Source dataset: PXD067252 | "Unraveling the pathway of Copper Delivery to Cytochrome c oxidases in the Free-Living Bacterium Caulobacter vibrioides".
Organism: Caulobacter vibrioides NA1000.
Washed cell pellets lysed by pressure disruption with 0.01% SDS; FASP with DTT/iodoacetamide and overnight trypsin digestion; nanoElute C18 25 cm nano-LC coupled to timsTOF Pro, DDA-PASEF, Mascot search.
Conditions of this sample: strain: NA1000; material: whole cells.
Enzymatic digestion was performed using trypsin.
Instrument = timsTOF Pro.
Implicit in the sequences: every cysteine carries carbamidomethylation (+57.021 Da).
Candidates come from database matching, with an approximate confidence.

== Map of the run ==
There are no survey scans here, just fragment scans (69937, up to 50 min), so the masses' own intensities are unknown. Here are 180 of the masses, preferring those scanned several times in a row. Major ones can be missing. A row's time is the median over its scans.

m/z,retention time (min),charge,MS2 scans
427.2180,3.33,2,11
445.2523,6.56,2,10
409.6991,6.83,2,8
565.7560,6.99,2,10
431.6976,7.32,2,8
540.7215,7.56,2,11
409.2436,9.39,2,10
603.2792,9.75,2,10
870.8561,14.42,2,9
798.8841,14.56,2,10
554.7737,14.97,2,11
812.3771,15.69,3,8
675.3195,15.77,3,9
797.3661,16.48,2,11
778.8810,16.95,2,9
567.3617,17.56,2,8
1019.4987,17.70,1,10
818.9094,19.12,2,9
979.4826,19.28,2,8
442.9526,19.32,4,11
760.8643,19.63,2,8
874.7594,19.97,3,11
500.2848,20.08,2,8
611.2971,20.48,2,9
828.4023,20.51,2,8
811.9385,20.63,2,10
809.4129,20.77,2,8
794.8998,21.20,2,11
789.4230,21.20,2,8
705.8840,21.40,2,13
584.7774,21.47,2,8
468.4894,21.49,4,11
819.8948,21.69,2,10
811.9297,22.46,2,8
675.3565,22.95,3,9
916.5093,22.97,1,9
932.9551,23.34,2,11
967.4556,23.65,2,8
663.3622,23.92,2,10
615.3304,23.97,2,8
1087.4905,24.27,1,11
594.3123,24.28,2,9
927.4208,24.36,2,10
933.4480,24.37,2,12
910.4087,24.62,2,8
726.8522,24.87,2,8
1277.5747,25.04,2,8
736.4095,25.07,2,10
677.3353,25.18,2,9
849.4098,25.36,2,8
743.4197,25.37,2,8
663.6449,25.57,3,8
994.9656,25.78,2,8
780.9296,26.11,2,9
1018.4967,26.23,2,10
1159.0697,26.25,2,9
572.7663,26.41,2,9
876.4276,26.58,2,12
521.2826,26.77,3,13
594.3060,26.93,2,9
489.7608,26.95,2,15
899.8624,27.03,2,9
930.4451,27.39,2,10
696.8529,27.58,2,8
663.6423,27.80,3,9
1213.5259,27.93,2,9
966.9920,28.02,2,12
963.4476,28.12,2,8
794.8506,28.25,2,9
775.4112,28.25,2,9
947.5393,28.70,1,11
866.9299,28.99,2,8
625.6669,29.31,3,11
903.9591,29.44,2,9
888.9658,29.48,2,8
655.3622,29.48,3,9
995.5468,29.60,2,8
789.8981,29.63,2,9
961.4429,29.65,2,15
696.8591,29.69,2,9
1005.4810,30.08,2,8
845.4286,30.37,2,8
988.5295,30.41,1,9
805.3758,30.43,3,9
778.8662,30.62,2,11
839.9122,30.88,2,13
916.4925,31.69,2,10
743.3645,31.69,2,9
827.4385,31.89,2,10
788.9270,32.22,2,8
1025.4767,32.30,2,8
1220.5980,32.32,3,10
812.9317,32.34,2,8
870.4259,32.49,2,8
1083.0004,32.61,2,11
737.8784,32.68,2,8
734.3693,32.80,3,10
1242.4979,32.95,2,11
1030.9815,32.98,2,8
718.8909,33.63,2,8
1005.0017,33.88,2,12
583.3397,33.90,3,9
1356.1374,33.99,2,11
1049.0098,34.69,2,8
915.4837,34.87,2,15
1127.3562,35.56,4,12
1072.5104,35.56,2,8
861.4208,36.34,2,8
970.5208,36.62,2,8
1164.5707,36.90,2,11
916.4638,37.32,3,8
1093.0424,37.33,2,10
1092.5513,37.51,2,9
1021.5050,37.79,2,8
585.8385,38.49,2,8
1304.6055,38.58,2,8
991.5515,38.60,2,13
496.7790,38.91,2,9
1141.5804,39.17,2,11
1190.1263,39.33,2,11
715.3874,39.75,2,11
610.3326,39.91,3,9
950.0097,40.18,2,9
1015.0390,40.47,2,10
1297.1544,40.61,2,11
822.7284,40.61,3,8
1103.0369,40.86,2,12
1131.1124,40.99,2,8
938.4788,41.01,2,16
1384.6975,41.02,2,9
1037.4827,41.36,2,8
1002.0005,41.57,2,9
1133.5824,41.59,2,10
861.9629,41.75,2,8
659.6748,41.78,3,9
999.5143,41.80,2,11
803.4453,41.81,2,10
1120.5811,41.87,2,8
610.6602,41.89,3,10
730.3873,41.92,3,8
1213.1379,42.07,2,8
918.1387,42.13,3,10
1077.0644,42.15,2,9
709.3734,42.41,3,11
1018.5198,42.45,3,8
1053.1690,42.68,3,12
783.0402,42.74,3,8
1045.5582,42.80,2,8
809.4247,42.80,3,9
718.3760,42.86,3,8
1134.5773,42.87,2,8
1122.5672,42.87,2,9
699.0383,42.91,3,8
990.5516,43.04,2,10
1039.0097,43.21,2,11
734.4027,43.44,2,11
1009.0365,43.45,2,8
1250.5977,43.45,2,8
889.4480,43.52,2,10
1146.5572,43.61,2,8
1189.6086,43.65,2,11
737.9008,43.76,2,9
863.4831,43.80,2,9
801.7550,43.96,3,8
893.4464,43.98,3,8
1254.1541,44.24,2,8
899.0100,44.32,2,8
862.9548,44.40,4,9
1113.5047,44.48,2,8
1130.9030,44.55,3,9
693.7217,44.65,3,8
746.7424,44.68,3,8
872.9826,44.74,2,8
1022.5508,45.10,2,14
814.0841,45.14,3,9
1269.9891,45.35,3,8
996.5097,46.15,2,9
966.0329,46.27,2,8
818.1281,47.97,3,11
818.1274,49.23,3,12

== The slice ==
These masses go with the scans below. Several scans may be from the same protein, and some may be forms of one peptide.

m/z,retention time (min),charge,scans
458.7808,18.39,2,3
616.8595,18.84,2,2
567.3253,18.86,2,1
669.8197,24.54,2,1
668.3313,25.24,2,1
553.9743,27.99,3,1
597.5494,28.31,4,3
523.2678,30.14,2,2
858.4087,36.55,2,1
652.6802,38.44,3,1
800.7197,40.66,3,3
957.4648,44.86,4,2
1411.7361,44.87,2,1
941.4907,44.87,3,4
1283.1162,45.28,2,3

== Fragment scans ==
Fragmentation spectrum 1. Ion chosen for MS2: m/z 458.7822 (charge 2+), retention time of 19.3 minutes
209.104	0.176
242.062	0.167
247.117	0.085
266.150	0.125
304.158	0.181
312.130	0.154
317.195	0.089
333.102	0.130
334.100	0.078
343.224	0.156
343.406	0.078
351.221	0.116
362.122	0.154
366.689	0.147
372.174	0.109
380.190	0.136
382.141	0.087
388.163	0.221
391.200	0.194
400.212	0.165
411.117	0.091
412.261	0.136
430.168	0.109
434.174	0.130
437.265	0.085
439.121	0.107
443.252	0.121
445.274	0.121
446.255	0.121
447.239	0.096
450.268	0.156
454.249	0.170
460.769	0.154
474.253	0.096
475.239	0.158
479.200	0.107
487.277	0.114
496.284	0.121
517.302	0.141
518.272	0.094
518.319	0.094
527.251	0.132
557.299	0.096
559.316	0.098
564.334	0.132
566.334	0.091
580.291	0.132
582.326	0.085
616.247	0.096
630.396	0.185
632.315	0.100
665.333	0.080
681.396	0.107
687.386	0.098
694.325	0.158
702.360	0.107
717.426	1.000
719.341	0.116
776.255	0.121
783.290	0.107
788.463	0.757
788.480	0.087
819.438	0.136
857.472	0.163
Peptide call: KASLSIAAR
Chance of being right: 99%
Fragment matches:
209.104	0.176 ?
242.062	0.167 ?
247.117	0.085 ?
266.150	0.125 ?
304.158	0.181 ?
312.130	0.154 ?
317.195	0.089 y3+
333.102	0.130 ?
334.100	0.078 ?
343.224	0.156 ?
343.406	0.078 ?
351.221	0.116 ?
362.122	0.154 ?
366.689	0.147 ?
372.174	0.109 ?
380.190	0.136 ?
382.141	0.087 ?
388.163	0.221 ?
391.200	0.194 ?
400.212	0.165 ?
411.117	0.091 ?
412.261	0.136 ?
430.168	0.109 ?
434.174	0.130 ?
437.265	0.085 ?
439.121	0.107 ?
443.252	0.121 ?
445.274	0.121 ?
446.255	0.121 ?
447.239	0.096 ?
450.268	0.156 precursor-NH3++
454.249	0.170 ?
460.769	0.154 ?
474.253	0.096 ?
475.239	0.158 ?
479.200	0.107 ?
487.277	0.114 ?
496.284	0.121 ?
517.302	0.141 y5+
518.272	0.094 ?
518.319	0.094 ?
527.251	0.132 ?
557.299	0.096 ?
559.316	0.098 ?
564.334	0.132 ?
566.334	0.091 ?
580.291	0.132 ?
582.326	0.085 ?
616.247	0.096 ?
630.396	0.185 y6+
632.315	0.100 ?
665.333	0.080 ?
681.396	0.107 ?
687.386	0.098 ?
694.325	0.158 ?
702.360	0.107 ?
717.426	1.000 y7+
719.341	0.116 ?
776.255	0.121 ?
783.290	0.107 ?
788.463	0.757 y8+
788.480	0.087 ?
819.438	0.136 ?
857.472	0.163 ?

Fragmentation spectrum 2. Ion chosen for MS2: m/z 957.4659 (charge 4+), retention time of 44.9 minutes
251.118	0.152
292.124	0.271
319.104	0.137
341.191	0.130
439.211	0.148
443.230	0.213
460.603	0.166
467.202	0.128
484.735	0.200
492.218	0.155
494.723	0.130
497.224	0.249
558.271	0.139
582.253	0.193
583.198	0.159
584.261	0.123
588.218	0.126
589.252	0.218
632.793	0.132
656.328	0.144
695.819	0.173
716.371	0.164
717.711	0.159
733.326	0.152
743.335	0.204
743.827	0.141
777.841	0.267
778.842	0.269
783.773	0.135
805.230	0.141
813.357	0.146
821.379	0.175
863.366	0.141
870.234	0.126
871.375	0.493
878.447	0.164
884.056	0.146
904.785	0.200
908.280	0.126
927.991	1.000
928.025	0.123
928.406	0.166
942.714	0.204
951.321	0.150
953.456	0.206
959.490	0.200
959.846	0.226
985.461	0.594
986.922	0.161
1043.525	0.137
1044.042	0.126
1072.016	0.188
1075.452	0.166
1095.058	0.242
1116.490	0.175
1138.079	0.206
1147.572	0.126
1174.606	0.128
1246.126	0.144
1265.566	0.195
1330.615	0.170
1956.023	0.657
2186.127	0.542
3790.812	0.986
Peptide call: KEEGAGDQGIMFGYASTETPELMPATLQYSHNILK
Chance of being right: 60%
Alternative assignments: anything else, probability 40%
Fragment matches:
251.118	0.152 ?
292.124	0.271 ?
319.104	0.137 ?
341.191	0.130 ?
439.211	0.148 ?
443.230	0.213 ?
460.603	0.166 ?
467.202	0.128 ?
484.735	0.200 ?
492.218	0.155 ?
494.723	0.130 ?
497.224	0.249 ?
558.271	0.139 ?
582.253	0.193 ?
583.198	0.159 ?
584.261	0.123 ?
588.218	0.126 ?
589.252	0.218 ?
632.793	0.132 ?
656.328	0.144 ?
695.819	0.173 ?
716.371	0.164 ?
717.711	0.159 ?
733.326	0.152 b14-H2O++
743.335	0.204 ?
743.827	0.141 ?
777.841	0.267 b15++
778.842	0.269 ?
783.773	0.135 ?
805.230	0.141 ?
813.357	0.146 ?
821.379	0.175 b16++
863.366	0.141 b17-NH3++
870.234	0.126 ?
871.375	0.493 ?
878.447	0.164 ?
884.056	0.146 ?
904.785	0.200 ?
908.280	0.126 ?
927.991	1.000 y16++
928.025	0.123 ?
928.406	0.166 ?
942.714	0.204 ?
951.321	0.150 ?
953.456	0.206 ?
959.490	0.200 ?
959.846	0.226 ?
985.461	0.594 b10+
986.922	0.161 b19++
1043.525	0.137 ?
1044.042	0.126 ?
1072.016	0.188 ?
1075.452	0.166 ?
1095.058	0.242 ?
1116.490	0.175 b11+
1138.079	0.206 ?
1147.572	0.126 y32+++
1174.606	0.128 ?
1246.126	0.144 ?
1265.566	0.195 ?
1330.615	0.170 ?
1956.023	0.657 y17+
2186.127	0.542 y19+
3790.812	0.986 ?

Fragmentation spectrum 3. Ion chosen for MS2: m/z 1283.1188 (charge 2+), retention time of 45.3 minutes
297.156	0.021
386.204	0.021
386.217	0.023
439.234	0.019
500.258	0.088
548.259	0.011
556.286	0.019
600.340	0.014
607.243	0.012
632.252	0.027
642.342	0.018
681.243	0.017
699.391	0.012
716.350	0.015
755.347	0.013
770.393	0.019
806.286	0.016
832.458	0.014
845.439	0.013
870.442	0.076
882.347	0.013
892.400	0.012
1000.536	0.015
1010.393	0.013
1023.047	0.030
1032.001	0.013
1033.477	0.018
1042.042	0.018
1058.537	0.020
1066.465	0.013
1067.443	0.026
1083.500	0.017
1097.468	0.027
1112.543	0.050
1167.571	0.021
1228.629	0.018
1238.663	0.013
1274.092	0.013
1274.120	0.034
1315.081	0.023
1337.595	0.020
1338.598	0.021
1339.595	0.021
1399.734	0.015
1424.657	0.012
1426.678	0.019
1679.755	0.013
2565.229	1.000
Peptide call: AGQSSMDEFLTGLSGTLN[Deamidated]GVVNGPGR
Chance of being right: 40%
Alternative assignments: anything else, probability 60%
Fragment matches:
297.156	0.021 ?
386.204	0.021 ?
386.217	0.023 y4+
439.234	0.019 ?
500.258	0.088 y5+
548.259	0.011 ?
556.286	0.019 ?
600.340	0.014 ?
607.243	0.012 ?
632.252	0.027 ?
642.342	0.018 ?
681.243	0.017 ?
699.391	0.012 ?
716.350	0.015 ?
755.347	0.013 ?
770.393	0.019 ?
806.286	0.016 b8+
832.458	0.014 ?
845.439	0.013 ?
870.442	0.076 y9+
882.347	0.013 ?
892.400	0.012 ?
1000.536	0.015 ?
1010.393	0.013 ?
1023.047	0.030 ?
1032.001	0.013 ?
1033.477	0.018 ?
1042.042	0.018 ?
1058.537	0.020 ?
1066.465	0.013 b10+
1067.443	0.026 ?
1083.500	0.017 ?
1097.468	0.027 ?
1112.543	0.050 ?
1167.571	0.021 ?
1228.629	0.018 y13+
1238.663	0.013 ?
1274.092	0.013 ?
1274.120	0.034 precursor-H2O++
1315.081	0.023 ?
1337.595	0.020 b13+
1338.598	0.021 b13+ M+1
1339.595	0.021 b13+ M+2
1399.734	0.015 ?
1424.657	0.012 b14+
1426.678	0.019 ?
1679.755	0.013 ?
2565.229	1.000 precursor+

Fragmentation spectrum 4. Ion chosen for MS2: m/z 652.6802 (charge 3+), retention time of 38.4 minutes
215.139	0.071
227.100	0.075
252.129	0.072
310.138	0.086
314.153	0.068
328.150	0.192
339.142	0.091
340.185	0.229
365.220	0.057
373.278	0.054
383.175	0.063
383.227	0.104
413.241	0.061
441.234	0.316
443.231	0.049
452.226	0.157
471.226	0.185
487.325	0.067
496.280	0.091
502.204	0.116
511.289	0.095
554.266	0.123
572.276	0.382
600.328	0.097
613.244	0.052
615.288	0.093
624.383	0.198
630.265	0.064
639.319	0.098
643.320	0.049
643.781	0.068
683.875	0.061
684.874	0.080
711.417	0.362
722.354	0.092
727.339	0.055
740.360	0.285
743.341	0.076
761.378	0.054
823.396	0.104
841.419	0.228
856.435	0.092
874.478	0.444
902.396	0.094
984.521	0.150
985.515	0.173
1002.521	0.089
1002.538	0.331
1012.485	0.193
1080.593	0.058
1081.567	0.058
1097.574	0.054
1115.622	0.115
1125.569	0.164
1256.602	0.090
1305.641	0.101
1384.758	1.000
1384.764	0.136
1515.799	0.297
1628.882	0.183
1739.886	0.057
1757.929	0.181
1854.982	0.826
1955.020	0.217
Peptide call: TPELMPATLQYSHNILK
Chance of being right: 99%
Fragment matches:
215.139	0.071 TL internal
227.100	0.075 ?
252.129	0.072 ?
310.138	0.086 b3-H2O+
314.153	0.068 ?
328.150	0.192 b3+
339.142	0.091 SHN internal
340.185	0.229 PEL internal
365.220	0.057 ?
373.278	0.054 y3+
383.175	0.063 ?
383.227	0.104 PATL internal
413.241	0.061 a4+
441.234	0.316 b4+
443.231	0.049 ?
452.226	0.157 SHNI internal
471.226	0.185 PELM internal
487.325	0.067 y4+
496.280	0.091 ?
502.204	0.116 YSHN internal
511.289	0.095 PATLQ internal
554.266	0.123 b5-H2O+
572.276	0.382 b5+
600.328	0.097 y10-NH3++
613.244	0.052 ?
615.288	0.093 ?
624.383	0.198 y5+
630.265	0.064 ?
639.319	0.098 PELMPA internal
643.320	0.049 ?
643.781	0.068 ?
683.875	0.061 y12-H2O++
684.874	0.080 ?
711.417	0.362 y6+
722.354	0.092 b7-H2O+
727.339	0.055 ?
740.360	0.285 b7+
743.341	0.076 ?
761.378	0.054 ?
823.396	0.104 b8-H2O+
841.419	0.228 b8+
856.435	0.092 ?
874.478	0.444 y7+
902.396	0.094 ?
984.521	0.150 y8-H2O+
985.515	0.173 y8-NH3+
1002.521	0.089 ?
1002.538	0.331 y8+
1012.485	0.193 ?
1080.593	0.058 ?
1081.567	0.058 ?
1097.574	0.054 ?
1115.622	0.115 y9+
1125.569	0.164 ?
1256.602	0.090 ?
1305.641	0.101 ?
1384.758	1.000 y12+
1384.764	0.136 ?
1515.799	0.297 y13+
1628.882	0.183 y14+
1739.886	0.057 ?
1757.929	0.181 y15+
1854.982	0.826 y16+
1955.020	0.217 ?

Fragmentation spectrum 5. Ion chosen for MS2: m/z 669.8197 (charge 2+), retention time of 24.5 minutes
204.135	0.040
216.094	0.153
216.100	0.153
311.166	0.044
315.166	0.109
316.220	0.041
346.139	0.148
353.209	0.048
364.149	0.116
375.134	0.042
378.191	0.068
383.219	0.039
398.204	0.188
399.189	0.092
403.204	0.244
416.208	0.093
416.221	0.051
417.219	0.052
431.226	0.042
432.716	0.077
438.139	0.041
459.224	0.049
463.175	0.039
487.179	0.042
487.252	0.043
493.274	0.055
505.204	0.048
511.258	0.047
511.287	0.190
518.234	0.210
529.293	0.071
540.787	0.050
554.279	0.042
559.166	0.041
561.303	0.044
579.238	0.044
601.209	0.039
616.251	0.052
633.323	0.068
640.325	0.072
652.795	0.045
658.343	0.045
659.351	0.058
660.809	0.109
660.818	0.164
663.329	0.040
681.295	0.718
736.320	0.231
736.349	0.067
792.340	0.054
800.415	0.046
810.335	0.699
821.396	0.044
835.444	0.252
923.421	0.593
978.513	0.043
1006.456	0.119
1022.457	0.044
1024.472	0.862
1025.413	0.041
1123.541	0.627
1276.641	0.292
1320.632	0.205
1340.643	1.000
Peptide call: SQVTLEYDGNGR
Chance of being right: 99%
Fragment matches:
204.135	0.040 ?
216.094	0.153 ?
216.100	0.153 b2+
311.166	0.044 ?
315.166	0.109 b3+
316.220	0.041 ?
346.139	0.148 ?
353.209	0.048 ?
364.149	0.116 ?
375.134	0.042 ?
378.191	0.068 ?
383.219	0.039 ?
398.204	0.188 b4-H2O+
399.189	0.092 b4-NH3+
403.204	0.244 y4+
416.208	0.093 b4+
416.221	0.051 ?
417.219	0.052 ?
431.226	0.042 ?
432.716	0.077 ?
438.139	0.041 ?
459.224	0.049 ?
463.175	0.039 ?
487.179	0.042 ?
487.252	0.043 ?
493.274	0.055 ?
505.204	0.048 ?
511.258	0.047 ?
511.287	0.190 b5-H2O+
518.234	0.210 y5+
529.293	0.071 b5+
540.787	0.050 ?
554.279	0.042 ?
559.166	0.041 ?
561.303	0.044 ?
579.238	0.044 ?
601.209	0.039 ?
616.251	0.052 ?
633.323	0.068 ?
640.325	0.072 b6-H2O+
652.795	0.045 ?
658.343	0.045 b6+
659.351	0.058 ?
660.809	0.109 precursor-H2O++
660.818	0.164 ?
663.329	0.040 ?
681.295	0.718 y6+
736.320	0.231 ?
736.349	0.067 ?
792.340	0.054 y7-H2O+
800.415	0.046 ?
810.335	0.699 y7+
821.396	0.044 b7+
835.444	0.252 ?
923.421	0.593 y8+
978.513	0.043 ?
1006.456	0.119 y9-H2O+
1022.457	0.044 ?
1024.472	0.862 y9+
1025.413	0.041 ?
1123.541	0.627 y10+
1276.641	0.292 ?
1320.632	0.205 ?
1340.643	1.000 ?

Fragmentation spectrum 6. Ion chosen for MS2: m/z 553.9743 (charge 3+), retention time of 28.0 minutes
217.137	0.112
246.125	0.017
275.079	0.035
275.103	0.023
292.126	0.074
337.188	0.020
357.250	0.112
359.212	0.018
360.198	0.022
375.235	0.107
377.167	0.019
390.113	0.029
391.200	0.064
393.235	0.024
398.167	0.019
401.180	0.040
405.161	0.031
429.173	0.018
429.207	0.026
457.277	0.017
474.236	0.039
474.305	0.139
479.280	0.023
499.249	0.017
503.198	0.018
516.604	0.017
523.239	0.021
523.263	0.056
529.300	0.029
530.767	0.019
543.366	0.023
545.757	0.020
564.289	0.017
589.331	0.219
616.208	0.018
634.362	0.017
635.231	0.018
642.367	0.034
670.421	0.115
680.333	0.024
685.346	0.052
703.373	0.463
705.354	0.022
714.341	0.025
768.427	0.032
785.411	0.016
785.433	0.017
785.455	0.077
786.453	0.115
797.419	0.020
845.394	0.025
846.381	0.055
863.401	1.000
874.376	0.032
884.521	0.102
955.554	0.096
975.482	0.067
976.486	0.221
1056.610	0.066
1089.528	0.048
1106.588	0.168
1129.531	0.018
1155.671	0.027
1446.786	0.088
Peptide call: NVYQVTAVDGAGKPLK
Chance of being right: 99%
Fragment matches:
217.137	0.112 ?
246.125	0.017 ?
275.079	0.035 ?
275.103	0.023 ?
292.126	0.074 ?
337.188	0.020 ?
357.250	0.112 y3+
359.212	0.018 ?
360.198	0.022 ?
375.235	0.107 ?
377.167	0.019 ?
390.113	0.029 ?
391.200	0.064 ?
393.235	0.024 y8++
398.167	0.019 ?
401.180	0.040 ?
405.161	0.031 ?
429.173	0.018 ?
429.207	0.026 ?
457.277	0.017 ?
474.236	0.039 ?
474.305	0.139 ?
479.280	0.023 ?
499.249	0.017 ?
503.198	0.018 ?
516.604	0.017 ?
523.239	0.021 ?
523.263	0.056 ?
529.300	0.029 ?
530.767	0.019 ?
543.366	0.023 ?
545.757	0.020 ?
564.289	0.017 ?
589.331	0.219 ?
616.208	0.018 ?
634.362	0.017 ?
635.231	0.018 ?
642.367	0.034 y13++
670.421	0.115 y7+
680.333	0.024 ?
685.346	0.052 ?
703.373	0.463 ?
705.354	0.022 b6+
714.341	0.025 ?
768.427	0.032 y8-NH3+
785.411	0.016 ?
785.433	0.017 ?
785.455	0.077 y8+
786.453	0.115 ?
797.419	0.020 ?
845.394	0.025 ?
846.381	0.055 ?
863.401	1.000 ?
874.376	0.032 ?
884.521	0.102 y9+
955.554	0.096 y10+
975.482	0.067 ?
976.486	0.221 ?
1056.610	0.066 y11+
1089.528	0.048 ?
1106.588	0.168 ?
1129.531	0.018 ?
1155.671	0.027 y12+
1446.786	0.088 y14+

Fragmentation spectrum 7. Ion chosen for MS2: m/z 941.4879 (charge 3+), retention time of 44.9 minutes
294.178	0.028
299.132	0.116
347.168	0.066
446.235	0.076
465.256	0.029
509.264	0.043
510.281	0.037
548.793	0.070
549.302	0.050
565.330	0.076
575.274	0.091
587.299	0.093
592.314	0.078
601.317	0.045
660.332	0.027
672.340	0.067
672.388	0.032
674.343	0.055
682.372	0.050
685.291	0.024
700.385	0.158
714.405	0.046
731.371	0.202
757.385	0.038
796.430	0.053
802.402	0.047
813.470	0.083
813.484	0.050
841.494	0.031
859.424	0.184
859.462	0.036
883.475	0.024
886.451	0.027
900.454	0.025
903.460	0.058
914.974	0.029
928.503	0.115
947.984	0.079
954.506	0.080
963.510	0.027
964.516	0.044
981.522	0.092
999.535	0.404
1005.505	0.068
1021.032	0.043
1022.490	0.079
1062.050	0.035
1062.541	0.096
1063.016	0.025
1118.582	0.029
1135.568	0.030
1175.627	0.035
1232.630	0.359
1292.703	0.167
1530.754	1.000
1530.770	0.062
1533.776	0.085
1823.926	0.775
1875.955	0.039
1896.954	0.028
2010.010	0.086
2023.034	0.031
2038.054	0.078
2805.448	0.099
Peptide call: VSGTELLLDAPPVPNSPLYGAGVEVGDR
Chance of being right: 99%
Fragment matches:
294.178	0.028 PPV internal
299.132	0.116 PNS internal
347.168	0.066 y3+
446.235	0.076 y4+
465.256	0.029 ?
509.264	0.043 ?
510.281	0.037 ?
548.793	0.070 ?
549.302	0.050 ?
565.330	0.076 ?
575.274	0.091 y5+
587.299	0.093 b6+
592.314	0.078 ?
601.317	0.045 ?
660.332	0.027 y13++
672.340	0.067 ?
672.388	0.032 a7+
674.343	0.055 y6+
682.372	0.050 b7-H2O+
685.291	0.024 ?
700.385	0.158 b7+
714.405	0.046 ?
731.371	0.202 y7+
757.385	0.038 ?
796.430	0.053 ?
802.402	0.047 y8+
813.470	0.083 b8+
813.484	0.050 ?
841.494	0.031 ?
859.424	0.184 y9+
859.462	0.036 ?
883.475	0.024 ?
886.451	0.027 ?
900.454	0.025 ?
903.460	0.058 y18-H2O++
914.974	0.029 ?
928.503	0.115 b9+
947.984	0.079 y19++
954.506	0.080 ?
963.510	0.027 ?
964.516	0.044 ?
981.522	0.092 b10-H2O+
999.535	0.404 b10+
1005.505	0.068 y20++
1021.032	0.043 ?
1022.490	0.079 y10+
1062.050	0.035 y21++
1062.541	0.096 ?
1063.016	0.025 ?
1118.582	0.029 y22++
1135.568	0.030 y11+
1175.627	0.035 b12-H2O+
1232.630	0.359 y12+
1292.703	0.167 b13+
1530.754	1.000 y15+
1530.770	0.062 ?
1533.776	0.085 ?
1823.926	0.775 y18+
1875.955	0.039 ?
1896.954	0.028 ?
2010.010	0.086 y20+
2023.034	0.031 ?
2038.054	0.078 ?
2805.448	0.099 ?

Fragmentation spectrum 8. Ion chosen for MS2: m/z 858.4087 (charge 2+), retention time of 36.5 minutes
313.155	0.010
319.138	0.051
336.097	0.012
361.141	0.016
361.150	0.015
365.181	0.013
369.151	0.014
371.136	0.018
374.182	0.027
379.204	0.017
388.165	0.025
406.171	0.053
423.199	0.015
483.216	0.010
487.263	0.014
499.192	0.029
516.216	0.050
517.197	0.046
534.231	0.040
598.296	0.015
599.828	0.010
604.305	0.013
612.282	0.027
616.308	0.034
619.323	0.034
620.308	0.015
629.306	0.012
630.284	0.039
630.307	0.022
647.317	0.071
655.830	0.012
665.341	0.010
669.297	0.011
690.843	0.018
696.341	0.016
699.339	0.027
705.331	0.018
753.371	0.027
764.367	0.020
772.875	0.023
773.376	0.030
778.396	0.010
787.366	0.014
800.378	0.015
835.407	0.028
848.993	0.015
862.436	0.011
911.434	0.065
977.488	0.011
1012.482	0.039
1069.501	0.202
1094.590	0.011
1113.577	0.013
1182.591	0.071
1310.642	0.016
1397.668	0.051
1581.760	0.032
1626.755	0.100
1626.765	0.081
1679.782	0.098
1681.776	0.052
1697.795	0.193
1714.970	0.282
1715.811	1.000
Peptide call: GNFSQLGTASHELFHA
Chance of being right: 99%
Fragment matches:
313.155	0.010 ?
319.138	0.051 b3+
336.097	0.012 ?
361.141	0.016 ?
361.150	0.015 ?
365.181	0.013 ?
369.151	0.014 ?
371.136	0.018 ?
374.182	0.027 y3+
379.204	0.017 ?
388.165	0.025 b4-H2O+
406.171	0.053 b4+
423.199	0.015 ?
483.216	0.010 ?
487.263	0.014 y4+
499.192	0.029 ?
516.216	0.050 b5-H2O+
517.197	0.046 b5-NH3+
534.231	0.040 b5+
598.296	0.015 y5-H2O+
599.828	0.010 ?
604.305	0.013 ?
612.282	0.027 ?
616.308	0.034 y5+
619.323	0.034 ?
620.308	0.015 ?
629.306	0.012 b6-H2O+
630.284	0.039 b6-NH3+
630.307	0.022 ?
647.317	0.071 b6+
655.830	0.012 y12++
665.341	0.010 ?
669.297	0.011 ?
690.843	0.018 ?
696.341	0.016 ?
699.339	0.027 y13++
705.331	0.018 ?
753.371	0.027 y6+
764.367	0.020 y14-NH3++
772.875	0.023 y14++
773.376	0.030 y14++ M+1
778.396	0.010 ?
787.366	0.014 b8-H2O+
800.378	0.015 ?
835.407	0.028 ?
848.993	0.015 ?
862.436	0.011 ?
911.434	0.065 y8+
977.488	0.011 ?
1012.482	0.039 y9+
1069.501	0.202 y10+
1094.590	0.011 ?
1113.577	0.013 ?
1182.591	0.071 y11+
1310.642	0.016 y12+
1397.668	0.051 y13+
1581.760	0.032 ?
1626.755	0.100 ?
1626.765	0.081 b15+
1679.782	0.098 ?
1681.776	0.052 ?
1697.795	0.193 ?
1714.970	0.282 ?
1715.811	1.000 precursor+

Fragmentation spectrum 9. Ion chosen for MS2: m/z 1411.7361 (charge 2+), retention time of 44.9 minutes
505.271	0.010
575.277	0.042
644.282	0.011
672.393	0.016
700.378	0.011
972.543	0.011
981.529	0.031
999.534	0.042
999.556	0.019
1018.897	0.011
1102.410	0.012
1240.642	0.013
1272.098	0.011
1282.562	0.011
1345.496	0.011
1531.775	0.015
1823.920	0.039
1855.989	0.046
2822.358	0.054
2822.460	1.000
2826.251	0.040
The same neutral mass as scan 7, at another charge and at about the same time. Shared peaks include scan 7's b7+, b10+, y5+ and y18+.
Peptide call: VSGTELLLDAPPVPNSPLYGAGVEVGDR
Chance of being right: 60%
Alternative assignments: anything else, probability 40%
Fragment matches:
505.271	0.010 ?
575.277	0.042 y5+
644.282	0.011 ?
672.393	0.016 a7+
700.378	0.011 b7+
972.543	0.011 ?
981.529	0.031 b10-H2O+
999.534	0.042 b10+
999.556	0.019 ?
1018.897	0.011 ?
1102.410	0.012 ?
1240.642	0.013 ?
1272.098	0.011 ?
1282.562	0.011 ?
1345.496	0.011 ?
1531.775	0.015 ?
1823.920	0.039 y18+
1855.989	0.046 ?
2822.358	0.054 ?
2822.460	1.000 precursor+
2826.251	0.040 ?

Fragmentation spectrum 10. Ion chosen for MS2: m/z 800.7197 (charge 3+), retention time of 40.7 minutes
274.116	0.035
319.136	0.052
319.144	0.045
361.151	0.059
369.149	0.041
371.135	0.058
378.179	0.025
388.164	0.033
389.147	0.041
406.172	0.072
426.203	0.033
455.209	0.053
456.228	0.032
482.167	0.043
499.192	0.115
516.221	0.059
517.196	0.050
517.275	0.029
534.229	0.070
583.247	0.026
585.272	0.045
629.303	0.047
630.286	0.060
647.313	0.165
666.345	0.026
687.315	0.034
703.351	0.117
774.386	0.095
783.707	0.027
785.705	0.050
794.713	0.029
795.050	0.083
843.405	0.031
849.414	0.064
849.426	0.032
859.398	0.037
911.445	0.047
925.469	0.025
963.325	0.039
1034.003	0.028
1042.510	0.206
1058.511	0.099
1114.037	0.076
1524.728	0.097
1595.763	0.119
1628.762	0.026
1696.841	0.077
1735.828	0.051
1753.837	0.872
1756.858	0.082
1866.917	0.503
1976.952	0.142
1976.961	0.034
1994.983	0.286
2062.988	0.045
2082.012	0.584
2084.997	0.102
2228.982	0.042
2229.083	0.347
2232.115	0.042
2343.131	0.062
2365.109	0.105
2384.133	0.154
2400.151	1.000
Compared with scan 8, this peptide measures about 684.33 Da heavier. Shared peaks include that scan's b3+, b4+, b5+ and b6+. Moved by the same mass: scan 8's y3+ to 1058.511 (y8+ here), y8+ to 1595.763 (y13+ here), y9+ to 1696.841 (y14+ here), y10+ to 1753.837 (y15+ here), y11+ to 1866.917 (y16+ here).
Peptide call: GNFSQLGTASHELFHAWNVER
Chance of being right: 99%
Fragment matches:
274.116	0.035 ?
319.136	0.052 ?
319.144	0.045 b3+
361.151	0.059 ?
369.149	0.041 ?
371.135	0.058 ?
378.179	0.025 a4+
388.164	0.033 b4-H2O+
389.147	0.041 b4-NH3+
406.172	0.072 b4+
426.203	0.033 ?
455.209	0.053 ?
456.228	0.032 y7++
482.167	0.043 ?
499.192	0.115 ?
516.221	0.059 b5-H2O+
517.196	0.050 b5-NH3+
517.275	0.029 y4+
534.229	0.070 b5+
583.247	0.026 ?
585.272	0.045 ?
629.303	0.047 b6-H2O+
630.286	0.060 b6-NH3+
647.313	0.165 b6+
666.345	0.026 ?
687.315	0.034 b7-NH3+
703.351	0.117 y5+
774.386	0.095 y6+
783.707	0.027 ?
785.705	0.050 ?
794.713	0.029 precursor-H2O+++
795.050	0.083 precursor-NH3+++
843.405	0.031 ?
849.414	0.064 b16++
849.426	0.032 ?
859.398	0.037 b9-NH3+
911.445	0.047 y7+
925.469	0.025 ?
963.325	0.039 ?
1034.003	0.028 ?
1042.510	0.206 ?
1058.511	0.099 y8+
1114.037	0.076 ?
1524.728	0.097 y12+
1595.763	0.119 y13+
1628.762	0.026 ?
1696.841	0.077 y14+
1735.828	0.051 y15-H2O+
1753.837	0.872 y15+
1756.858	0.082 ?
1866.917	0.503 y16+
1976.952	0.142 ?
1976.961	0.034 y17-H2O+
1994.983	0.286 y17+
2062.988	0.045 ?
2082.012	0.584 y18+
2084.997	0.102 ?
2228.982	0.042 ?
2229.083	0.347 y19+
2232.115	0.042 ?
2343.131	0.062 y20+
2365.109	0.105 ?
2384.133	0.154 ?
2400.151	1.000 precursor+

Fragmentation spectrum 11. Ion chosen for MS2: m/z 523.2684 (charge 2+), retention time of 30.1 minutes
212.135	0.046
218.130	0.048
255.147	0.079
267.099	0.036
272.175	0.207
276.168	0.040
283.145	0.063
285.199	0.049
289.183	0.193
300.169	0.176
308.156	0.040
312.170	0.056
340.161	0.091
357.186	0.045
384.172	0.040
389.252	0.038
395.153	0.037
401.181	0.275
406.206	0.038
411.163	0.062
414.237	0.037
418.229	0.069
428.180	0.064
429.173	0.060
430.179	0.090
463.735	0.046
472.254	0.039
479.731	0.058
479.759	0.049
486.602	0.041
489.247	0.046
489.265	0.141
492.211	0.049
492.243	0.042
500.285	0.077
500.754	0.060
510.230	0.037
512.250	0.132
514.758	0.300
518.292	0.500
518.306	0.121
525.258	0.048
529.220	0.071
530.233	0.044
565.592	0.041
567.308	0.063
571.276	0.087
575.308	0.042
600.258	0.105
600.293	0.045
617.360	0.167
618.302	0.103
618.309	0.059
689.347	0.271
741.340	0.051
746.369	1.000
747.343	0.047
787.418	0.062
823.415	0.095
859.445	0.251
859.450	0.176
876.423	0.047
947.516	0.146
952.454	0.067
Peptide call: WLGAEAEAAK
Chance of being right: 99%
Fragment matches:
212.135	0.046 ?
218.130	0.048 ?
255.147	0.079 ?
267.099	0.036 ?
272.175	0.207 a2+
276.168	0.040 ?
283.145	0.063 ?
285.199	0.049 ?
289.183	0.193 y3+
300.169	0.176 b2+
308.156	0.040 ?
312.170	0.056 ?
340.161	0.091 ?
357.186	0.045 ?
384.172	0.040 ?
389.252	0.038 ?
395.153	0.037 ?
401.181	0.275 ?
406.206	0.038 ?
411.163	0.062 ?
414.237	0.037 ?
418.229	0.069 y4+
428.180	0.064 ?
429.173	0.060 ?
430.179	0.090 ?
463.735	0.046 ?
472.254	0.039 ?
479.731	0.058 ?
479.759	0.049 ?
486.602	0.041 ?
489.247	0.046 ?
489.265	0.141 y5+
492.211	0.049 ?
492.243	0.042 ?
500.285	0.077 ?
500.754	0.060 ?
510.230	0.037 ?
512.250	0.132 ?
514.758	0.300 precursor-NH3++
518.292	0.500 ?
518.306	0.121 ?
525.258	0.048 ?
529.220	0.071 ?
530.233	0.044 ?
565.592	0.041 ?
567.308	0.063 ?
571.276	0.087 ?
575.308	0.042 ?
600.258	0.105 ?
600.293	0.045 y6-H2O+
617.360	0.167 ?
618.302	0.103 ?
618.309	0.059 y6+
689.347	0.271 y7+
741.340	0.051 ?
746.369	1.000 y8+
747.343	0.047 ?
787.418	0.062 ?
823.415	0.095 ?
859.445	0.251 ?
859.450	0.176 y9+
876.423	0.047 ?
947.516	0.146 ?
952.454	0.067 ?

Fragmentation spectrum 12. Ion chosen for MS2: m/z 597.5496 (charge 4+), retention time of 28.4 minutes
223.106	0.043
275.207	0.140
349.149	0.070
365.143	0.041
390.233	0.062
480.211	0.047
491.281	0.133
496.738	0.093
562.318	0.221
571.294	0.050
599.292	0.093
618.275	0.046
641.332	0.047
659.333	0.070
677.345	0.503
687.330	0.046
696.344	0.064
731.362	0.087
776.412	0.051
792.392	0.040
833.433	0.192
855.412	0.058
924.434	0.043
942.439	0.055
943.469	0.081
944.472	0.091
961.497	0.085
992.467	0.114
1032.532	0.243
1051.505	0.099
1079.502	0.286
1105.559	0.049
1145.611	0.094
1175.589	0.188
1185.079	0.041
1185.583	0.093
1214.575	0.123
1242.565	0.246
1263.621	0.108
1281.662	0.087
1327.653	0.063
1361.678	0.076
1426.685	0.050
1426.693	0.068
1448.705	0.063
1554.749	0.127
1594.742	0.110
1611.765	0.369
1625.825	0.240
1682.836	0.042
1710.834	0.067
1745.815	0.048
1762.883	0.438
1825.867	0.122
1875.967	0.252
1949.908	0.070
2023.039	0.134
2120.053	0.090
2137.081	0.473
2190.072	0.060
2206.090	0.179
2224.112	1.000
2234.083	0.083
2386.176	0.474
Peptide call: YSNFLHGQSAHIAQGVDATDKK
Chance of being right: 99%
Fragment matches:
223.106	0.043 a2+
275.207	0.140 y2+
349.149	0.070 SNF internal
365.143	0.041 b3+
390.233	0.062 y3+
480.211	0.047 ?
491.281	0.133 y4+
496.738	0.093 ?
562.318	0.221 y5+
571.294	0.050 ?
599.292	0.093 ?
618.275	0.046 ?
641.332	0.047 ?
659.333	0.070 y6-H2O+
677.345	0.503 y6+
687.330	0.046 ?
696.344	0.064 ?
731.362	0.087 ?
776.412	0.051 y7+
792.392	0.040 ?
833.433	0.192 y8+
855.412	0.058 ?
924.434	0.043 ?
942.439	0.055 ?
943.469	0.081 ?
944.472	0.091 y9-NH3+
961.497	0.085 y9+
992.467	0.114 ?
1032.532	0.243 y10+
1051.505	0.099 ?
1079.502	0.286 ?
1105.559	0.049 ?
1145.611	0.094 y11+
1175.589	0.188 ?
1185.079	0.041 ?
1185.583	0.093 ?
1214.575	0.123 a11+
1242.565	0.246 b11+
1263.621	0.108 ?
1281.662	0.087 ?
1327.653	0.063 ?
1361.678	0.076 ?
1426.685	0.050 b13+
1426.693	0.068 ?
1448.705	0.063 ?
1554.749	0.127 b14+
1594.742	0.110 b15-NH3+
1611.765	0.369 b15+
1625.825	0.240 y16+
1682.836	0.042 a16+
1710.834	0.067 b16+
1745.815	0.048 ?
1762.883	0.438 y17+
1825.867	0.122 b17+
1875.967	0.252 y18+
1949.908	0.070 ?
2023.039	0.134 y19+
2120.053	0.090 y20-NH3+
2137.081	0.473 y20+
2190.072	0.060 ?
2206.090	0.179 y21-H2O+
2224.112	1.000 y21+
2234.083	0.083 ?
2386.176	0.474 ?

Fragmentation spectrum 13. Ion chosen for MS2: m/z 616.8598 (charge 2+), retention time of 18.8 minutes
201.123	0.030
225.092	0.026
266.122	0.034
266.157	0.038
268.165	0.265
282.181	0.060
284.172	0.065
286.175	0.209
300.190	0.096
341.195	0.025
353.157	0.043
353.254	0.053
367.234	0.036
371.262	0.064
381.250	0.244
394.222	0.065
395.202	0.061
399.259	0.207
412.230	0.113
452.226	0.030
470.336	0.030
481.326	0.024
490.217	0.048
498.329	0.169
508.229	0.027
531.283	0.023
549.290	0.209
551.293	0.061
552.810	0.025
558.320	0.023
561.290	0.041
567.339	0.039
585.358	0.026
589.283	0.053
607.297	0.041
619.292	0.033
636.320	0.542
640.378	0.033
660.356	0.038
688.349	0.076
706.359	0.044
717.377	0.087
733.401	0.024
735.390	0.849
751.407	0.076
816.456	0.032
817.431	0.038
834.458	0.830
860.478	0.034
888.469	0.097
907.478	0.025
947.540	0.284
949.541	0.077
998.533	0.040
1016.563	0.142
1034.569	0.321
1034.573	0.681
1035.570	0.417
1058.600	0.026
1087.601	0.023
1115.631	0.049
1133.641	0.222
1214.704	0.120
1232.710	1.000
Peptide call: VVSIVVSHQHK
Chance of being right: 99%
Fragment matches:
201.123	0.030 SI internal
225.092	0.026 ?
266.122	0.034 HQ internal
266.157	0.038 ?
268.165	0.265 b3-H2O+
282.181	0.060 VSI-H2O internal
284.172	0.065 y2+
286.175	0.209 b3+
300.190	0.096 VSI internal
341.195	0.025 ?
353.157	0.043 SHQ internal
353.254	0.053 ?
367.234	0.036 ?
371.262	0.064 a4+
381.250	0.244 b4-H2O+
394.222	0.065 y3-H2O+
395.202	0.061 y3-NH3+
399.259	0.207 b4+
412.230	0.113 y3+
452.226	0.030 VSHQ internal
470.336	0.030 a5+
481.326	0.024 ?
490.217	0.048 SHQH internal
498.329	0.169 b5+
508.229	0.027 ?
531.283	0.023 ?
549.290	0.209 y4+
551.293	0.061 ?
552.810	0.025 ?
558.320	0.023 y10-H2O++
561.290	0.041 ?
567.339	0.039 ?
585.358	0.026 ?
589.283	0.053 ?
607.297	0.041 ?
619.292	0.033 y5-NH3+
636.320	0.542 y5+
640.378	0.033 ?
660.356	0.038 ?
688.349	0.076 ?
706.359	0.044 ?
717.377	0.087 y6-H2O+
733.401	0.024 ?
735.390	0.849 y6+
751.407	0.076 ?
816.456	0.032 ?
817.431	0.038 y7-NH3+
834.458	0.830 y7+
860.478	0.034 ?
888.469	0.097 ?
907.478	0.025 ?
947.540	0.284 y8+
949.541	0.077 b9+
998.533	0.040 ?
1016.563	0.142 y9-H2O+
1034.569	0.321 ?
1034.573	0.681 y9+
1035.570	0.417 y9+ M+1
1058.600	0.026 ?
1087.601	0.023 ?
1115.631	0.049 y10-H2O+
1133.641	0.222 y10+
1214.704	0.120 ?
1232.710	1.000 precursor+

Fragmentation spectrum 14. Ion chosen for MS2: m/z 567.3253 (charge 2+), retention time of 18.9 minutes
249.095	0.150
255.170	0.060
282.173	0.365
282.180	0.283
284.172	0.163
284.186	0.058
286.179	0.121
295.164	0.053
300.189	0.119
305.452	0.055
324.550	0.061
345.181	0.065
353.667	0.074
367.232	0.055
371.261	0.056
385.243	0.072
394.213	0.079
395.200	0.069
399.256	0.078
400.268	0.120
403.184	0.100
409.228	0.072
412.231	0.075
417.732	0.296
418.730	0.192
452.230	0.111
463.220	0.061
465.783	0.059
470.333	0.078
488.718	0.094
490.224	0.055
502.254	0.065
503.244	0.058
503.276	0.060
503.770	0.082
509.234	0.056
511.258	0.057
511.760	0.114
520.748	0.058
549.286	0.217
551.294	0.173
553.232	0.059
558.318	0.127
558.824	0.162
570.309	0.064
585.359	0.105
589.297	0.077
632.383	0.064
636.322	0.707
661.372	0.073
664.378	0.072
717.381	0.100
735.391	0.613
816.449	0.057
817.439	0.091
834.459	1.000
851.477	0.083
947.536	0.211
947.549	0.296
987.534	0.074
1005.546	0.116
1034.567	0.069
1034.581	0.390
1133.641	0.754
Relative to scan 13, the neutral mass is about 99.07 Da lighter. The peaks in common include scan 13's y2+, y3+, y4+, y5+, y6+, y7+, y8+ and y9+. Shifted by that mass: that scan's b4+ to 300.189 (b3+ here), b5+ to 399.256 (b4+ here).
Peptide call: VSIVVSHQHK
Chance of being right: 99%
Fragment matches:
249.095	0.150 ?
255.170	0.060 ?
282.173	0.365 ?
282.180	0.283 b3-H2O+
284.172	0.163 y2+
284.186	0.058 ?
286.179	0.121 ?
295.164	0.053 ?
300.189	0.119 b3+
305.452	0.055 ?
324.550	0.061 ?
345.181	0.065 ?
353.667	0.074 ?
367.232	0.055 ?
371.261	0.056 ?
385.243	0.072 ?
394.213	0.079 ?
395.200	0.069 y3-NH3+
399.256	0.078 b4+
400.268	0.120 ?
403.184	0.100 HQH internal
409.228	0.072 ?
412.231	0.075 y3+
417.732	0.296 y7++
418.730	0.192 ?
452.230	0.111 ?
463.220	0.061 ?
465.783	0.059 ?
470.333	0.078 ?
488.718	0.094 ?
490.224	0.055 ?
502.254	0.065 ?
503.244	0.058 ?
503.276	0.060 ?
503.770	0.082 ?
509.234	0.056 ?
511.258	0.057 ?
511.760	0.114 ?
520.748	0.058 ?
549.286	0.217 y4+
551.294	0.173 ?
553.232	0.059 ?
558.318	0.127 precursor-H2O++
558.824	0.162 precursor-H2O++ M+1
570.309	0.064 ?
585.359	0.105 b6+
589.297	0.077 ?
632.383	0.064 ?
636.322	0.707 y5+
661.372	0.073 ?
664.378	0.072 ?
717.381	0.100 y6-H2O+
735.391	0.613 y6+
816.449	0.057 y7-H2O+
817.439	0.091 y7-NH3+
834.459	1.000 y7+
851.477	0.083 ?
947.536	0.211 y8+
947.549	0.296 ?
987.534	0.074 b9+
1005.546	0.116 ?
1034.567	0.069 ?
1034.581	0.390 y9+
1133.641	0.754 precursor+

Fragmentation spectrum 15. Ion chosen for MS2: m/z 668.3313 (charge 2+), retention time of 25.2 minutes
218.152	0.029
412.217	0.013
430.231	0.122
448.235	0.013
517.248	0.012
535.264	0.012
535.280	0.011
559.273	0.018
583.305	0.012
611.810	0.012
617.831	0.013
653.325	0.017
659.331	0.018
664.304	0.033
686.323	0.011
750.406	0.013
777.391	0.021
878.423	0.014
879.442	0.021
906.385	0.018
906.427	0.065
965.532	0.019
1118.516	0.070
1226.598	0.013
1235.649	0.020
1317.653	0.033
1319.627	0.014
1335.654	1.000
Peptide call: HS[Dehydrated]GALSELEPDAK
Chance of being right: 60%
Alternative assignments: HSGALS[Dehydrated]ELEPDAK, probability 25%; anything else, probability 15%
Fragment matches (first sequence):
218.152	0.029 y2+
412.217	0.013 y4-H2O+
430.231	0.122 y4+
448.235	0.013 b5+
517.248	0.012 b6-H2O+
535.264	0.012 b6+
535.280	0.011 ?
559.273	0.018 y5+
583.305	0.012 ?
611.810	0.012 ?
617.831	0.013 ?
653.325	0.017 ?
659.331	0.018 precursor-H2O++
664.304	0.033 b7+
686.323	0.011 ?
750.406	0.013 ?
777.391	0.021 b8+
878.423	0.014 ?
879.442	0.021 ?
906.385	0.018 ?
906.427	0.065 b9+
965.532	0.019 ?
1118.516	0.070 b11+
1226.598	0.013 ?
1235.649	0.020 ?
1317.653	0.033 ?
1319.627	0.014 ?
1335.654	1.000 precursor+

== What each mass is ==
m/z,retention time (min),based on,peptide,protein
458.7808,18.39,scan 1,KASLSIAAR,cpaG
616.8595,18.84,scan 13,VVSIVVSHQHK,metK
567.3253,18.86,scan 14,VSIVVSHQHK,metK
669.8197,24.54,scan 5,SQVTLEYDGNGR,metK
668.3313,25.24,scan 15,HS[Dehydrated]GALSELEPDAK (site uncertain),metK
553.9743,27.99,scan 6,NVYQVTAVDGAGKPLK,M61 glycyl aminopeptidase (A0A0H3CCL1)
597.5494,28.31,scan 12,YSNFLHGQSAHIAQGVDATDKK,metK
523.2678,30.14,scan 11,WLGAEAEAAK,M61 glycyl aminopeptidase (A0A0H3CCL1)
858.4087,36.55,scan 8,GNFSQLGTASHELFHA,M61 glycyl aminopeptidase (A0A0H3CCL1)
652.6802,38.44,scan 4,TPELMPATLQYSHNILK,metK
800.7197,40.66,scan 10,GNFSQLGTASHELFHAWNVER,M61 glycyl aminopeptidase (A0A0H3CCL1)
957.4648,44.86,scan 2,KEEGAGDQGIMFGYASTETPELMPATLQYSHNILK (uncertain),"metK, if the peptide is right"
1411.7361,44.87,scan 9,VSGTELLLDAPPVPNSPLYGAGVEVGDR (uncertain),"M61 glycyl aminopeptidase (A0A0H3CCL1), if the peptide is right"
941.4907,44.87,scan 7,VSGTELLLDAPPVPNSPLYGAGVEVGDR,M61 glycyl aminopeptidase (A0A0H3CCL1)
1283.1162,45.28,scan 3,AGQSSMDEFLTGLSGTLN[Deamidated]GVVNGPGR (only a guess),"M61 glycyl aminopeptidase (A0A0H3CCL1), if the peptide is right"

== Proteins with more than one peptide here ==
- Scans 4, 5, 12, 13, 14 and 15: 6 peptides of Methionine adenosyltransferase (metK, A0A0H3C5U2). These scans cover residues 107-128, 146-162, 169-193 and 197-207 of its 407 residues. Scan 2 may belong here too.
- Scans 6, 7, 8, 10 and 11: 5 peptides of M61 glycyl aminopeptidase (CCNA_02622, A0A0H3CCL1). These scans cover residues 78-93, 288-308, 508-535 and 609-618 of its 618 residues. Scans 3 and 9 may belong here too.